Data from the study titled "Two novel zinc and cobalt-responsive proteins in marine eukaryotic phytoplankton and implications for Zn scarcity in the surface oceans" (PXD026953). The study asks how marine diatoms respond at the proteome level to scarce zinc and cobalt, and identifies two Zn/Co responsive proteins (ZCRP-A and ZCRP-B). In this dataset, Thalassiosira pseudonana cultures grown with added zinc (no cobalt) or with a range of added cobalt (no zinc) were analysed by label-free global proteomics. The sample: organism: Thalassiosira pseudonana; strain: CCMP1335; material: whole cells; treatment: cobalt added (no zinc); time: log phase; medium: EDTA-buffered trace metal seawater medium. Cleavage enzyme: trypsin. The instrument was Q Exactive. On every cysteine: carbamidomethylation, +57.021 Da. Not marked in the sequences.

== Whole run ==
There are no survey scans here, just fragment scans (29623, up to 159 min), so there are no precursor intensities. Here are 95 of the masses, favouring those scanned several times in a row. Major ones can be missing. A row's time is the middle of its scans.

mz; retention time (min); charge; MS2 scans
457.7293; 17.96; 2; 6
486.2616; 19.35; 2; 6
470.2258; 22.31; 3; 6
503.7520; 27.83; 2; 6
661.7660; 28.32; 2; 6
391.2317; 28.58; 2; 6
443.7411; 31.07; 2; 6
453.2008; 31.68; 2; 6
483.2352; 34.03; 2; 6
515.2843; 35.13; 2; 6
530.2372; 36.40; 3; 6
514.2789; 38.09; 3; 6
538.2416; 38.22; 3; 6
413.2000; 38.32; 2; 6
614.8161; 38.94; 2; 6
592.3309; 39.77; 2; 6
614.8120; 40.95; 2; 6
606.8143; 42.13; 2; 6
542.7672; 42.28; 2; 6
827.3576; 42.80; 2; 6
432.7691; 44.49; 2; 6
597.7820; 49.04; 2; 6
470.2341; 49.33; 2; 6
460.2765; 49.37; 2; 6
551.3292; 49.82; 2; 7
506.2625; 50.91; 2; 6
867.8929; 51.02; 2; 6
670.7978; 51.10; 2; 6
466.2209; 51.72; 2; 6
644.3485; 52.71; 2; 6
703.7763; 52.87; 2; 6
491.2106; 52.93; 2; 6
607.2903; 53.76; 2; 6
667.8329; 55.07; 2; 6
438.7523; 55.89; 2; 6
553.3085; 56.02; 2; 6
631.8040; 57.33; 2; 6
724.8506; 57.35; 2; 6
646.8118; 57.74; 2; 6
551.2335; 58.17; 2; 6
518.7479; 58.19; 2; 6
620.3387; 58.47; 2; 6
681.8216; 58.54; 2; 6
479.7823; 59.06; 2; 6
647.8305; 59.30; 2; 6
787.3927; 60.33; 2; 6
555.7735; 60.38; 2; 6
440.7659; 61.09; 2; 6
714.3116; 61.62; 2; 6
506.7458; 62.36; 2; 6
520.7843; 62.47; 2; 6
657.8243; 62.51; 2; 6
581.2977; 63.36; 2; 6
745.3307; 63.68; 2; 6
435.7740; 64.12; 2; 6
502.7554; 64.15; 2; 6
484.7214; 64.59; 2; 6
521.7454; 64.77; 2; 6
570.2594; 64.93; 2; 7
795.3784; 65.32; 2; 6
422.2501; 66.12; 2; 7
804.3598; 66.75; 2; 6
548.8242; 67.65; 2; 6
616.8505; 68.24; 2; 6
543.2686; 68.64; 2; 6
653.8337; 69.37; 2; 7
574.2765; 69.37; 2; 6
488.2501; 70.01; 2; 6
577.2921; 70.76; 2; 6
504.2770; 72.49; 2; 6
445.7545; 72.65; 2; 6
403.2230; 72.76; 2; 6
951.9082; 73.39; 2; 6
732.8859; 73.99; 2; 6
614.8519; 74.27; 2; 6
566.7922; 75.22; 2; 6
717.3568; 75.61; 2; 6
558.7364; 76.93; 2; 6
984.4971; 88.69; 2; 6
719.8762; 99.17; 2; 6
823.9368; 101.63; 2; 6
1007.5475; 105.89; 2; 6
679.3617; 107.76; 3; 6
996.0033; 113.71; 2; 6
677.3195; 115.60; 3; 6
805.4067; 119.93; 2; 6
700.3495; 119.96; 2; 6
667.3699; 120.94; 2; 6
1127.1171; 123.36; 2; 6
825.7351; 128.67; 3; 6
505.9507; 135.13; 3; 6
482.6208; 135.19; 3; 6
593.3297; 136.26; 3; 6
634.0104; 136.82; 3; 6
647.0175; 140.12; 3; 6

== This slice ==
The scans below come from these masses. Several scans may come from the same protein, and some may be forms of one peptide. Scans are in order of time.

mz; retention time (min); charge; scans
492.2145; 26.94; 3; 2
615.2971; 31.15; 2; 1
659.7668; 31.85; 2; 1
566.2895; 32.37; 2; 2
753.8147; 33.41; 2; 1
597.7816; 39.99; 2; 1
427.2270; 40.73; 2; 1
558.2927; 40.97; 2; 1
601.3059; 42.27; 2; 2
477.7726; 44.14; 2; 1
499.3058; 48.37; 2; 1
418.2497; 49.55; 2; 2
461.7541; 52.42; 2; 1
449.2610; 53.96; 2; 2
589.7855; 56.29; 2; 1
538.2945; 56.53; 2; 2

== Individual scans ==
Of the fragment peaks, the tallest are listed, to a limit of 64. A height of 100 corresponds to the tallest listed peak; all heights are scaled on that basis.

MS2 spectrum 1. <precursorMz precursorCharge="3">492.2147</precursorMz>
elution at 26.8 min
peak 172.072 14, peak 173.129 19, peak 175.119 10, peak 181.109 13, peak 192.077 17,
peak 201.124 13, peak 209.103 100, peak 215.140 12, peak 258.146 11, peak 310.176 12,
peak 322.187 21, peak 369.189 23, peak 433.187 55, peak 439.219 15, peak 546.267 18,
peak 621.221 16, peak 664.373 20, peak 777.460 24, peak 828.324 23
Possible sequences:
1. RM(ox)EITCDNEYK (high)
Protein: pyruvate dehydrogenase (acetyl-transferring) (PDHA1, B8BVN4, Thalassiosira pseudonana)
Peak identities: {"y2": 310.176, "y3": 439.219, "y6": 828.324, "b3": 433.187, "b4": 546.267, "b3-CH4SO": 369.189}

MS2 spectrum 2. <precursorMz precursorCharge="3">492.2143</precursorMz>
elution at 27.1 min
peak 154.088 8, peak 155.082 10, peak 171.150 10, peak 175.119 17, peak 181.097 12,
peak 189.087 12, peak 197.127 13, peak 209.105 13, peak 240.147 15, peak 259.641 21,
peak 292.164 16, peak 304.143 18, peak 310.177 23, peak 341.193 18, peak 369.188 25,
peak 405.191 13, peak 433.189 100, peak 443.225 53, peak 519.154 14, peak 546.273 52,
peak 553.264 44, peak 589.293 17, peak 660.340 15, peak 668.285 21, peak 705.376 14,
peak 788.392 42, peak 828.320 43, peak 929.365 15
The same precursor as scan 1 and at about the same time. The peaks in common include that scan's b3, b4, y2 and y6.
Possible sequences:
1. RM(ox)EITCDNEYK (high)
Protein: pyruvate dehydrogenase (acetyl-transferring) (PDHA1, B8BVN4, Thalassiosira pseudonana)
Peak identities: {"y2": 310.177, "y4": 553.264, "y5": 668.285, "y6": 828.320, "y7": 929.365, "b2": 304.143, "b3": 433.189, "b4": 546.273, "y2-H2O": 292.164, "b2-CH4SO": 240.147, "b3-CH4SO": 369.188, "a3": 405.191, "int. CDNE": 519.154}

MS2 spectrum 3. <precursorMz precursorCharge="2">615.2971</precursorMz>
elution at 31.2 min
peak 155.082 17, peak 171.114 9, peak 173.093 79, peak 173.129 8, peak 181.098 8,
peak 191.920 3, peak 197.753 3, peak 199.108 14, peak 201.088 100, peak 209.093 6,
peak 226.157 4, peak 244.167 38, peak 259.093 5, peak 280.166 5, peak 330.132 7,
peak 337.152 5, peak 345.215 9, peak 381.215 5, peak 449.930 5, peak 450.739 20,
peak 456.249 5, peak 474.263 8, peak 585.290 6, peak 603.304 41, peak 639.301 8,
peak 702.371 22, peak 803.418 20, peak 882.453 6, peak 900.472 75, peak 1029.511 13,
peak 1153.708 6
Possible sequences:
1. AEEPTVEETPK (high)
Protein: RanGAP, ran-binding protein 1-like protein (THAPSDRAFT_37047, B8CAX3, Thalassiosira pseudonana)
Peak identities: {"y2": 244.167, "y3": 345.215, "y4": 474.263, "y5": 603.304, "y6": 702.371, "y7": 803.418, "y8": 900.472, "y8++": 450.739, "y9": 1029.511, "b2": 201.088, "b3": 330.132, "y2-H2O": 226.157, "y4-H2O": 456.249, "y5-H2O": 585.290, "y8-H2O": 882.453, "a2": 173.093, "int. PT-CO": 171.114, "int. PT-H2O": 181.098, "int. PT": 199.108, "int. EE": 259.093}

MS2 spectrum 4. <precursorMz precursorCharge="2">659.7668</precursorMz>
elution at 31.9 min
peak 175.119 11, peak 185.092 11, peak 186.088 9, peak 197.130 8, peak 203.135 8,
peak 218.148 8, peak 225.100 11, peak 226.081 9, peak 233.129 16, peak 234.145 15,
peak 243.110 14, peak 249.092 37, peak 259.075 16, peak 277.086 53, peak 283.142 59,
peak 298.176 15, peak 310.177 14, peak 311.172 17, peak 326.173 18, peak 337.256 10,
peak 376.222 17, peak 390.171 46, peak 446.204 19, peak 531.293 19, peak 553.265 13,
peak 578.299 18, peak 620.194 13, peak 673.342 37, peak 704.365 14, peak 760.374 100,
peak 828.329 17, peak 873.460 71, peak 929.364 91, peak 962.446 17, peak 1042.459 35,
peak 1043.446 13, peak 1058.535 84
Relative to scan 2, this peptide measures about 156.10 Da lighter. Shared peaks include that scan's y2, y4, y6 and y7. Moved by the same mass: scan 2's b3 to 277.086 (b2 here), b4 to 390.171 (b3 here).
Possible sequences:
1. M(ox)EITCDNEYK (high)
Protein: pyruvate dehydrogenase (acetyl-transferring) (PDHA1, B8BVN4, Thalassiosira pseudonana)
Peak identities: {"y2": 310.177, "y4": 553.265, "y6": 828.329, "y7": 929.364, "y8": 1042.459, "b2": 277.086, "b3": 390.171, "b2-H2O": 259.075, "b3-CH4SO": 326.173, "a2": 249.092}

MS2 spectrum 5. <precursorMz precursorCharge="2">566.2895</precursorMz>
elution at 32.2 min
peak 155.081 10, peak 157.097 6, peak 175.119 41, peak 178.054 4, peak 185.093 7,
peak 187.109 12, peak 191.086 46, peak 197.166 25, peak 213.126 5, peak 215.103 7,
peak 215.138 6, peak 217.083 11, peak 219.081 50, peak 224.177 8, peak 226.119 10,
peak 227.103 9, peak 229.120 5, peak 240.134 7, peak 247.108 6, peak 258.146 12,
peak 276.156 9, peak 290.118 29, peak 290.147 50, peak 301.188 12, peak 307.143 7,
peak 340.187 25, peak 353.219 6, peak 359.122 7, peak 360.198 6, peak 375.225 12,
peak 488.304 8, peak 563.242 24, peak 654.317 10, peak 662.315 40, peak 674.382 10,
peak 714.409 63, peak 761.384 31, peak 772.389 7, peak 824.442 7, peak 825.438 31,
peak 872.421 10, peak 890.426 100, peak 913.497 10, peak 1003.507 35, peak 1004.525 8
Possible sequences:
1. M(ox)AAQPEIVEK (high)
Protein: Uncharacterized protein (THAPSDRAFT_23205, B8C429, Thalassiosira pseudonana)
Peak identities: {"y2": 276.156, "y3": 375.225, "y4": 488.304, "y6": 714.409, "y8": 913.497, "b2": 219.081, "b3": 290.118, "y2-H2O": 258.146, "y7-NH3": 825.438, "b2-CH4SO": 155.081, "b3-CH4SO": 226.119, "a2": 191.086, "int. PEI": 340.187}

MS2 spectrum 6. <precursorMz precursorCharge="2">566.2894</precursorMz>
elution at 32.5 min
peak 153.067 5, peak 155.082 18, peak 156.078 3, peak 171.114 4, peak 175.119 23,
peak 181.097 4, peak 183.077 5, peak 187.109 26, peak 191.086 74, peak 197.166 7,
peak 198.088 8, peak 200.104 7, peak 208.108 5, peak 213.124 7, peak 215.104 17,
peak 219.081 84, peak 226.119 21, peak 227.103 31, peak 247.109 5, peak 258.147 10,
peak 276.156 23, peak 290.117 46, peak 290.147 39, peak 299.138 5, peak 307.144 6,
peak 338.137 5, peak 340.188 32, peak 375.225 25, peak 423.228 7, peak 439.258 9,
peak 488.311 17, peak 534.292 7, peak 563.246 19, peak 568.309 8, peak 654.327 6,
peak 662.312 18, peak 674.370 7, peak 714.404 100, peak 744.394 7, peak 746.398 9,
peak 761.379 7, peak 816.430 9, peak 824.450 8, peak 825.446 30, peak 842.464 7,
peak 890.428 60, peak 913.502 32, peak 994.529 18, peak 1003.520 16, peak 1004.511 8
Same precursor as scan 5 and at about the same time. The peaks in common include that scan's b2, b3, y2, y3, y4, y6 and y8.
Possible sequences:
1. M(ox)AAQPEIVEK (high)
Protein: Uncharacterized protein (THAPSDRAFT_23205, B8C429, Thalassiosira pseudonana)
Peak identities: {"y2": 276.156, "y3": 375.225, "y4": 488.311, "y6": 714.404, "y7": 842.464, "y8": 913.502, "b2": 219.081, "b3": 290.117, "y2-H2O": 258.147, "y7-H2O": 824.450, "y7-NH3": 825.446, "b2-CH4SO": 155.082, "b3-CH4SO": 226.119, "a2": 191.086, "precursor-CH4SO++": 534.292, "int. AQ": 200.104, "int. PE": 227.103, "int. PEI": 340.188, "int. PEIV": 439.258}

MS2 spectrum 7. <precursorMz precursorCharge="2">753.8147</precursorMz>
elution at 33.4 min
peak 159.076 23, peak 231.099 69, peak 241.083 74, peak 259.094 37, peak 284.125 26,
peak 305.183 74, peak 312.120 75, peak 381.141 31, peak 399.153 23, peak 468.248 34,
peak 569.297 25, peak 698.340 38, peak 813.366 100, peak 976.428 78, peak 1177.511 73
Possible sequences:
1. EEASNYDETYGTK (high)
Protein: Proteasome subunit alpha type (PSA3, B8BSH2, Thalassiosira pseudonana)
Peak identities: {"y3": 305.183, "y4": 468.248, "y5": 569.297, "y6": 698.340, "y7": 813.366, "y8": 976.428, "y10": 1177.511, "b2": 259.094, "b2-H2O": 241.083, "b3-H2O": 312.120, "b4-H2O": 399.153, "a2": 231.099, "int. AS": 159.076}

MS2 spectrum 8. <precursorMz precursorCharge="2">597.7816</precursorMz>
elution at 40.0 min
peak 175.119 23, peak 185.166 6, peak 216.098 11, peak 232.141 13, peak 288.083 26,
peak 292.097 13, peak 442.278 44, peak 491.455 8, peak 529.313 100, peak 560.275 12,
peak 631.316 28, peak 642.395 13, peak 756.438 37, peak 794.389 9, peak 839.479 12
Possible sequences:
1. SGM(ox)M(ox)NISPIGR (high)
Protein: Phosphomannomutase (PMM1, B8BZK1, Thalassiosira pseudonana)
Peak identities: {"y1": 175.119, "y2": 232.141, "y4": 442.278, "y5": 529.313, "y6": 642.395, "y7": 756.438, "b3": 292.097, "y8-CH4SO": 839.479}

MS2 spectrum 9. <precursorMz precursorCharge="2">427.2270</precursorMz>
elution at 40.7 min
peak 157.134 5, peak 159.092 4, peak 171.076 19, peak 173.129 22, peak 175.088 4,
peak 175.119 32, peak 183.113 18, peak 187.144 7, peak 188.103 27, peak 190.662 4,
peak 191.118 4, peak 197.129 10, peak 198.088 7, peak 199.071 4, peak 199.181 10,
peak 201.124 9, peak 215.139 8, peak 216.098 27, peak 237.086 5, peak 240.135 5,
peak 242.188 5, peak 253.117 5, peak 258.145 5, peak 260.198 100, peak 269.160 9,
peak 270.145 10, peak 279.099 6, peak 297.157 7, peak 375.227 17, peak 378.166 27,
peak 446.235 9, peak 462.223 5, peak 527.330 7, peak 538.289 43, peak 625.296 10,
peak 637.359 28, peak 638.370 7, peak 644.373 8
Possible sequences:
1. NTVYDIK via the M+1 peak (high)
Protein: Heat shock protein, HSP70, hsc70 (HSP70_3, B8C1V0, Thalassiosira pseudonana)
Peak identities: {"y2": 260.198, "y3": 375.227, "y4": 538.289, "y5": 637.359, "b2": 216.098, "y2-H2O": 242.188, "b2-H2O": 198.088, "b2-NH3": 199.071, "b3-H2O": 297.157, "a2": 188.103, "int. TV-CO": 173.129, "int. TV-H2O": 183.113, "int. TV": 201.124, "int. YD": 279.099, "int. VYD": 378.166}

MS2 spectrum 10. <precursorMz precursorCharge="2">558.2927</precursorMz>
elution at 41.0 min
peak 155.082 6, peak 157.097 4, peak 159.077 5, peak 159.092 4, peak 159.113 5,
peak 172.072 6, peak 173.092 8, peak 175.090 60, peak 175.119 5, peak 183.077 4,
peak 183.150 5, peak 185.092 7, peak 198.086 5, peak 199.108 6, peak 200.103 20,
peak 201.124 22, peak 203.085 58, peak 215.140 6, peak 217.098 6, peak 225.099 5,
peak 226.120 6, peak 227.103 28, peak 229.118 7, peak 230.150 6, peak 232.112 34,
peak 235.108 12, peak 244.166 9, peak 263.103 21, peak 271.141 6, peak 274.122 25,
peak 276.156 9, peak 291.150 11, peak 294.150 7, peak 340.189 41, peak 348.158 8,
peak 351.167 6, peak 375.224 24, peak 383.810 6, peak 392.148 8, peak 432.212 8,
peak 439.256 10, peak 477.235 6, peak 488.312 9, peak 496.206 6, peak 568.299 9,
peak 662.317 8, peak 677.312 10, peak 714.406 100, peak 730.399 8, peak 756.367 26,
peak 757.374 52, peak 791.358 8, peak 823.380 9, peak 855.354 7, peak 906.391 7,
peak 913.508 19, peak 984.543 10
Compared with scan 6, the neutral mass is about 15.99 Da lighter. Shared peaks include that scan's y2, y3, y4, y6 and y8. Shifted by that mass: scan 6's b2 to 203.085, b3 to 274.122.
Possible sequences:
1. MAAQPEIVEK (high)
Protein: Uncharacterized protein (THAPSDRAFT_23205, B8C429, Thalassiosira pseudonana)
Peak identities: {"y2": 276.156, "y3": 375.224, "y4": 488.312, "y6": 714.406, "y8": 913.508, "y9": 984.543, "b2": 203.085, "b3": 274.122, "a2": 175.090, "int. AAQ": 271.141, "int. PEI": 340.189, "int. PEIV": 439.256, "int. PEIVE": 568.299}

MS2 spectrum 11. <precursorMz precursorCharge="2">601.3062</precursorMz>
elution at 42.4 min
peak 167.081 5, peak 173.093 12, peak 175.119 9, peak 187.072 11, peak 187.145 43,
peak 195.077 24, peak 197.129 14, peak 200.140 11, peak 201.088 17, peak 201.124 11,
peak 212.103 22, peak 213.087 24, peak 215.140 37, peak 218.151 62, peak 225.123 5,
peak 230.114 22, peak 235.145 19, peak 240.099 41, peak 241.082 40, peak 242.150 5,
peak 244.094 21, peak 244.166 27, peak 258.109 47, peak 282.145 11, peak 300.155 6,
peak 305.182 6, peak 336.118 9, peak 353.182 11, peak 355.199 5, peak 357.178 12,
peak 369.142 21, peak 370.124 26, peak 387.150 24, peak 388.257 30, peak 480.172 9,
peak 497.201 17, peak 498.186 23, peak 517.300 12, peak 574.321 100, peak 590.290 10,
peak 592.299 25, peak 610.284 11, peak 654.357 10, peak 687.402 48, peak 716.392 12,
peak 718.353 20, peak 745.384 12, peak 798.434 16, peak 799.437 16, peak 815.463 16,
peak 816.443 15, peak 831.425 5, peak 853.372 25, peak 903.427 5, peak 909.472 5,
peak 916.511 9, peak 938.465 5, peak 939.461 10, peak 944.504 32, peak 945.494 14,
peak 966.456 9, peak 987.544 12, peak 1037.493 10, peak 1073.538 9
Possible sequences:
1. QEEQLGEGIAK (high)
Protein: Phosphomannomutase (PMM1, B8BZK1, Thalassiosira pseudonana)
Peak identities: {"y2": 218.151, "y4": 388.257, "y5": 517.300, "y6": 574.321, "y7": 687.402, "y8": 815.463, "y9": 944.504, "y10": 1073.538, "b2": 258.109, "b3": 387.150, "y2-H2O": 200.140, "y2-NH3": 201.124, "y8-NH3": 798.434, "b2-H2O": 240.099, "b2-NH3": 241.082, "b3-H2O": 369.142, "b3-NH3": 370.124, "b4-H2O": 497.201, "b4-NH3": 498.186, "b5-H2O": 610.284, "b8-H2O": 853.372, "b9-H2O": 966.456, "b10-H2O": 1037.493, "a2": 230.114, "precursor-H2O++": 592.299, "int. GE": 187.072, "int. QL": 242.150, "int. GEG": 244.094, "int. LGE-H2O": 282.145, "int. LGE": 300.155, "int. LGEG": 357.178, "y8-NH3 M+1": 799.437}

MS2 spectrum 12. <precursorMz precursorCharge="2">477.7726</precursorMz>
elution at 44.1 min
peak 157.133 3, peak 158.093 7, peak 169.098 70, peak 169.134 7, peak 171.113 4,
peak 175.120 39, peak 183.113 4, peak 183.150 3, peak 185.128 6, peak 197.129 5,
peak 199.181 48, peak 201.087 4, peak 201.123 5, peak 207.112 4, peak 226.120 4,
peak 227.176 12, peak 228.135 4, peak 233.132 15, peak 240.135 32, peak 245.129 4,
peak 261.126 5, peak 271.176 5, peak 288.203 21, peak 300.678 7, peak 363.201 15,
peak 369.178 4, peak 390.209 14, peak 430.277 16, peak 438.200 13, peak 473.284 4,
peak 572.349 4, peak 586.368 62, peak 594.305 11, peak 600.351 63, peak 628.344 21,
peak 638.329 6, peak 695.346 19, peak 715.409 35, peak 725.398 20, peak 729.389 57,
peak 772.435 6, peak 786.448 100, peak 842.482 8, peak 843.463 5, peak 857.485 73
Possible sequences:
1. PAAEGVAALR (high)
Protein: Uncharacterized protein (THAPSDRAFT_23205, B8C429, Thalassiosira pseudonana)
Peak identities: {"y1": 175.120, "y2": 288.203, "y4": 430.277, "y6": 586.368, "y7": 715.409, "y8": 786.448, "y9": 857.485, "b2": 169.098, "b3": 240.135, "b4": 369.178, "y1-NH3": 158.093, "y2-NH3": 271.176, "int. AL-CO": 157.133, "int. VA": 171.113, "int. AL": 185.128, "int. AE": 201.087, "int. GVA": 228.135}

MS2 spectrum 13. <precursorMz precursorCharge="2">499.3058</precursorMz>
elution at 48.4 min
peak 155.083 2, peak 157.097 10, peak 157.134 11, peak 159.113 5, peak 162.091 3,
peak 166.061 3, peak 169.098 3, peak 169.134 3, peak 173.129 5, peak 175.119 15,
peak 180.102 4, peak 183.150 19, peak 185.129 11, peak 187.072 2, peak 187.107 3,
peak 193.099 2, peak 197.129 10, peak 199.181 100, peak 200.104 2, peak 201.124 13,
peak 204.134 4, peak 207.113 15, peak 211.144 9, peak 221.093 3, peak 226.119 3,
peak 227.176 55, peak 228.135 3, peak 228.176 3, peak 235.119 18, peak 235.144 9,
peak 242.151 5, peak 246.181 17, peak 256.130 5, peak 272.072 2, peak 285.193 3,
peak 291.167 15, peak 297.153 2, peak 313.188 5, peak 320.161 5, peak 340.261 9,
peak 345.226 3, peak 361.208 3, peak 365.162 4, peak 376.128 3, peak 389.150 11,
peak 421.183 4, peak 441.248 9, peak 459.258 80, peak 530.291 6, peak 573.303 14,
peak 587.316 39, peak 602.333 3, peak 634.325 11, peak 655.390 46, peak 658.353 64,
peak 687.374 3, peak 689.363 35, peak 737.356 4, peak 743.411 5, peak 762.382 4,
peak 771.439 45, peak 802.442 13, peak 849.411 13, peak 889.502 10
Possible sequences:
1. LIIAGAPASGK (fairly high)
Protein: Adenylate kinase (THAPSDRAFT_9511, B8CBJ0, Thalassiosira pseudonana)
Peak identities: {"y2": 204.134, "y3": 291.167, "y5": 459.258, "y6": 530.291, "y7": 587.316, "y8": 658.353, "y9": 771.439, "b2": 227.176, "b3": 340.261, "y2-NH3": 187.107, "y5-H2O": 441.248, "a2": 199.181, "int. IA-CO": 157.134, "int. AP": 169.098, "int. IA": 185.129, "int. AGA": 200.104, "int. GAP": 226.119, "int. IAG": 242.151, "int. PAS": 256.130, "int. IAGA": 313.188}

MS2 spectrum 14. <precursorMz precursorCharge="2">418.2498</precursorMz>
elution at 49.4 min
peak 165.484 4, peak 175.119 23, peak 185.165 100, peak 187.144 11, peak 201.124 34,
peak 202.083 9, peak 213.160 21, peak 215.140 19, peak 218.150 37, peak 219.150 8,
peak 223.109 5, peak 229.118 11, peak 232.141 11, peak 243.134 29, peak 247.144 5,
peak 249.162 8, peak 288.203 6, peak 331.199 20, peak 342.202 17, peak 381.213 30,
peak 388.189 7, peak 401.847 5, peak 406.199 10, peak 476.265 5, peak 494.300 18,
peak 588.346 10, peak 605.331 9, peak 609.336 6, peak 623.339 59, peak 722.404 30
Possible sequences:
1. IVELYAK (high)
Protein: Cytochrome c peroxidase, mitochondrial (THAPSDRAFT_37054, B8CBC5, Thalassiosira pseudonana)
Peak identities: {"y2": 218.150, "y3": 381.213, "y4": 494.300, "y5": 623.339, "y6": 722.404, "b2": 213.160, "b3": 342.202, "y2-NH3": 201.124, "y5-H2O": 605.331, "a2": 185.165, "int. EL-CO": 215.140, "int. VE": 229.118, "int. EL": 243.134, "int. ELY-H2O": 388.189, "int. ELY": 406.199}

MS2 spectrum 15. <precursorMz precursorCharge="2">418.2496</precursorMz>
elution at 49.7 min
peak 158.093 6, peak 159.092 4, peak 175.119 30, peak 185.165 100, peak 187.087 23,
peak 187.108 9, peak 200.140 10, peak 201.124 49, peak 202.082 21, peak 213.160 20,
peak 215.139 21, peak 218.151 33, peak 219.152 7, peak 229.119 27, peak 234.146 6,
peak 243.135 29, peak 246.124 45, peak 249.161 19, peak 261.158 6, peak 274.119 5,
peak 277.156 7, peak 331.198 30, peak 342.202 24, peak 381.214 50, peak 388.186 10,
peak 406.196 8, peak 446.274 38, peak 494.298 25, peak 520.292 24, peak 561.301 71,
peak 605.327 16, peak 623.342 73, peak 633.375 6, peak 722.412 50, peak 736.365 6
The same precursor as scan 14 and at about the same time. The peaks in common include scan 14's b2, b3, y2, y3, y4, y5 and y6.
Possible sequences:
1. IVELYAK (fairly high)
Protein: Cytochrome c peroxidase, mitochondrial (THAPSDRAFT_37054, B8CBC5, Thalassiosira pseudonana)
Peak identities: {"y2": 218.151, "y3": 381.214, "y4": 494.298, "y5": 623.342, "y6": 722.412, "b2": 213.160, "b3": 342.202, "y2-H2O": 200.140, "y2-NH3": 201.124, "y5-H2O": 605.327, "a2": 185.165, "int. EL-CO": 215.139, "int. VE": 229.119, "int. EL": 243.135, "int. LY-CO": 249.161, "int. LY": 277.156, "int. ELY-H2O": 388.186, "int. ELY": 406.196}

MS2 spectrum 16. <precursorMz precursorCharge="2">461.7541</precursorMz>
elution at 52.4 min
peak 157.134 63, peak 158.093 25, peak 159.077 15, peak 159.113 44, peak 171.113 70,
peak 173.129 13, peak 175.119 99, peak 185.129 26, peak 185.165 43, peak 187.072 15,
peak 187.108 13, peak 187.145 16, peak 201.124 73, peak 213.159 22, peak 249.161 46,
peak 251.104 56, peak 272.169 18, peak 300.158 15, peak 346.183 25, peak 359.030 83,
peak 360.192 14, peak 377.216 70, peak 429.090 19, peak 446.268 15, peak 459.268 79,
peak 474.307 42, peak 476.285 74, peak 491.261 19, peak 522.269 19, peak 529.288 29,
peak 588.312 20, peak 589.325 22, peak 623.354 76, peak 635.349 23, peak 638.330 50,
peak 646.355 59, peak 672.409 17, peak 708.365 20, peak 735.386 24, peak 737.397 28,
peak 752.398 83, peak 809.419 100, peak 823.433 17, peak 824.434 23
Possible sequences:
1. LGEFVTTR (high)
Protein: Small ribosomal subunit protein uS19c (rps19, Q3S287, Thalassiosira pseudonana)
Peak identities: {"y1": 175.119, "y3": 377.216, "y4": 476.285, "y5": 623.354, "y6": 752.398, "y7": 809.419, "b2": 171.113, "b3": 300.158, "y1-NH3": 158.093, "y3-NH3": 360.192}

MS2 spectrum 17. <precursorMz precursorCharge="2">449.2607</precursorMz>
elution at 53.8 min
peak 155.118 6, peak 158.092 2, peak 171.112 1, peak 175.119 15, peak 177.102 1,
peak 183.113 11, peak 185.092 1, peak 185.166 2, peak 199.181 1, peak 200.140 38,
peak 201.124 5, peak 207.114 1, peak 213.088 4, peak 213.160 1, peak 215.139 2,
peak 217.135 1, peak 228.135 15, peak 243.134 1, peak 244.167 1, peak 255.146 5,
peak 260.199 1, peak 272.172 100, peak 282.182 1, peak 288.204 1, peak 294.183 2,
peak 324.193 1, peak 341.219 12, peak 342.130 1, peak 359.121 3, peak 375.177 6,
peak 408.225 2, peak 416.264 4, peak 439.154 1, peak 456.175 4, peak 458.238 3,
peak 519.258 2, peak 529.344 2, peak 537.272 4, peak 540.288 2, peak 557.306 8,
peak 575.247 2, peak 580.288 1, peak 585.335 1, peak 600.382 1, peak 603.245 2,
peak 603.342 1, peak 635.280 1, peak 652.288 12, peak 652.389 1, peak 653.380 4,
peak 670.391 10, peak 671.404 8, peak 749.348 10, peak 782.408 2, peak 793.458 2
Possible sequences: unassigned

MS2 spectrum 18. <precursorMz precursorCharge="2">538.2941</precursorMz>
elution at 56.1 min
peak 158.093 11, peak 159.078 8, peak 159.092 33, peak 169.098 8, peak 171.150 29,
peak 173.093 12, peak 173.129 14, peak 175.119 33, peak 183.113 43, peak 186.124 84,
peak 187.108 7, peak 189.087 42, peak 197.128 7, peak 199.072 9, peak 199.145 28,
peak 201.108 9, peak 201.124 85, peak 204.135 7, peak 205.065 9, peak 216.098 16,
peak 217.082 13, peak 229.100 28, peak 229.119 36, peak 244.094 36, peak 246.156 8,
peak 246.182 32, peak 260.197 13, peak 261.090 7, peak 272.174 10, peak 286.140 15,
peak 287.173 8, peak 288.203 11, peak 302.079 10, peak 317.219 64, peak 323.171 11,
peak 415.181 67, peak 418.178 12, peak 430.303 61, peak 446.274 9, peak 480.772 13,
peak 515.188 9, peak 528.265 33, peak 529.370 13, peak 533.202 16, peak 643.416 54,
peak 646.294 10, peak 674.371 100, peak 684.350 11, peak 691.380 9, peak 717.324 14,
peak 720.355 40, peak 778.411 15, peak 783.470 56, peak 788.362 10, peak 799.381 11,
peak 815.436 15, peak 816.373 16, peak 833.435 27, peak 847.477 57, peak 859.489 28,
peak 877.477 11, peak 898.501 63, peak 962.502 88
Possible sequences:
1. IDGM(ox)NVLAVK (high)
Protein: pyruvate dehydrogenase (acetyl-transferring) (PDHA1, B8BVN4, Thalassiosira pseudonana)
Peak identities: {"y2": 246.182, "y3": 317.219, "y4": 430.303, "y5": 529.370, "y6": 643.416, "y8": 847.477, "y9": 962.502, "b2": 229.119, "b3": 286.140, "b6": 646.294, "y8-CH4SO": 783.470, "y9-CH4SO": 898.501, "a2": 201.124, "int. GM(ox)NV": 418.178}

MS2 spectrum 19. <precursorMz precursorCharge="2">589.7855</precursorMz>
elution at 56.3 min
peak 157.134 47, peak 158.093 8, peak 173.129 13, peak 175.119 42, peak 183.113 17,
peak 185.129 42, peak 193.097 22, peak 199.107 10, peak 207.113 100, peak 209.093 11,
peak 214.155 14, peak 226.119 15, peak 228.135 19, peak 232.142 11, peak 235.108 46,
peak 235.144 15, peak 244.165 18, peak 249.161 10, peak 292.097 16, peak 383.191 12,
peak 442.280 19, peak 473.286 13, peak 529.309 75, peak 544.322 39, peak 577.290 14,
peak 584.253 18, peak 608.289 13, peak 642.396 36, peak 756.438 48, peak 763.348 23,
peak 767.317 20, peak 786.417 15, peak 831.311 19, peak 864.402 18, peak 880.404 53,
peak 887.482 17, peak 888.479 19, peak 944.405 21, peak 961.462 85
Relative to scan 8, this peptide measures about 15.99 Da lighter. The peaks in common include that scan's b3, y1, y2, y4, y5, y6 and y7.
Possible sequences:
1. SGM(ox)MNISPIGR (high)
Protein: Phosphomannomutase (PMM1, B8BZK1, Thalassiosira pseudonana)
Peak identities: {"y1": 175.119, "y2": 232.142, "y4": 442.280, "y5": 529.309, "y6": 642.396, "y7": 756.438, "y8": 887.482, "b3": 292.097, "y1-NH3": 158.093}

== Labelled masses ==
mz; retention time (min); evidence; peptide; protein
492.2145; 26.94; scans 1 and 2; RM(ox)EITCDNEYK; PDHA1
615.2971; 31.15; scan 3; AEEPTVEETPK; RanGAP, ran-binding protein 1-like protein (B8CAX3)
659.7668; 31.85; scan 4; M(ox)EITCDNEYK; PDHA1
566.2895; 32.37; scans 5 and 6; M(ox)AAQPEIVEK; Uncharacterized protein (B8C429)
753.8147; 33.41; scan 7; EEASNYDETYGTK; PSA3
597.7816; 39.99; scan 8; SGM(ox)M(ox)NISPIGR; PMM1
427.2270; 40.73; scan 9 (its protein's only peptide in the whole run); NTVYDIK via the M+1 peak; Heat shock protein, HSP70, hsc70 (B8C1V0) (rests on one peptide)
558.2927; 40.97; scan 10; MAAQPEIVEK; Uncharacterized protein (B8C429)
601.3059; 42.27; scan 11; QEEQLGEGIAK; PMM1
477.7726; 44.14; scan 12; PAAEGVAALR; Uncharacterized protein (B8C429)
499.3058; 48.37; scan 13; LIIAGAPASGK; Adenylate kinase (B8CBJ0)
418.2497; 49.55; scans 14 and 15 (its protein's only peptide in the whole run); IVELYAK; Cytochrome c peroxidase, mitochondrial (B8CBC5) (rests on one peptide)
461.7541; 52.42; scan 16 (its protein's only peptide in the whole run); LGEFVTTR; rps19 (rests on one peptide)
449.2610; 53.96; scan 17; no label; -
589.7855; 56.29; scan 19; SGM(ox)MNISPIGR; PMM1
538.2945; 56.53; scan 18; IDGM(ox)NVLAVK; PDHA1

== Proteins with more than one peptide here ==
- Scans 1, 2, 4 and 18: 3 peptides of pyruvate dehydrogenase (acetyl-transferring) (PDHA1, B8BVN4, Thalassiosira pseudonana). These scans cover residues 46-56 and 233-242 of its 375 residues.
- Scans 5, 6, 10 and 12: 2 peptides of Uncharacterized protein (THAPSDRAFT_23205, B8C429, Thalassiosira pseudonana). These scans cover residues 127-136 and 344-353 of its 515 residues.
- Scans 8, 11 and 19: 2 peptides of Phosphomannomutase (PMM1, B8BZK1, Thalassiosira pseudonana). These scans cover residues 54-64 and 126-136 of its 249 residues.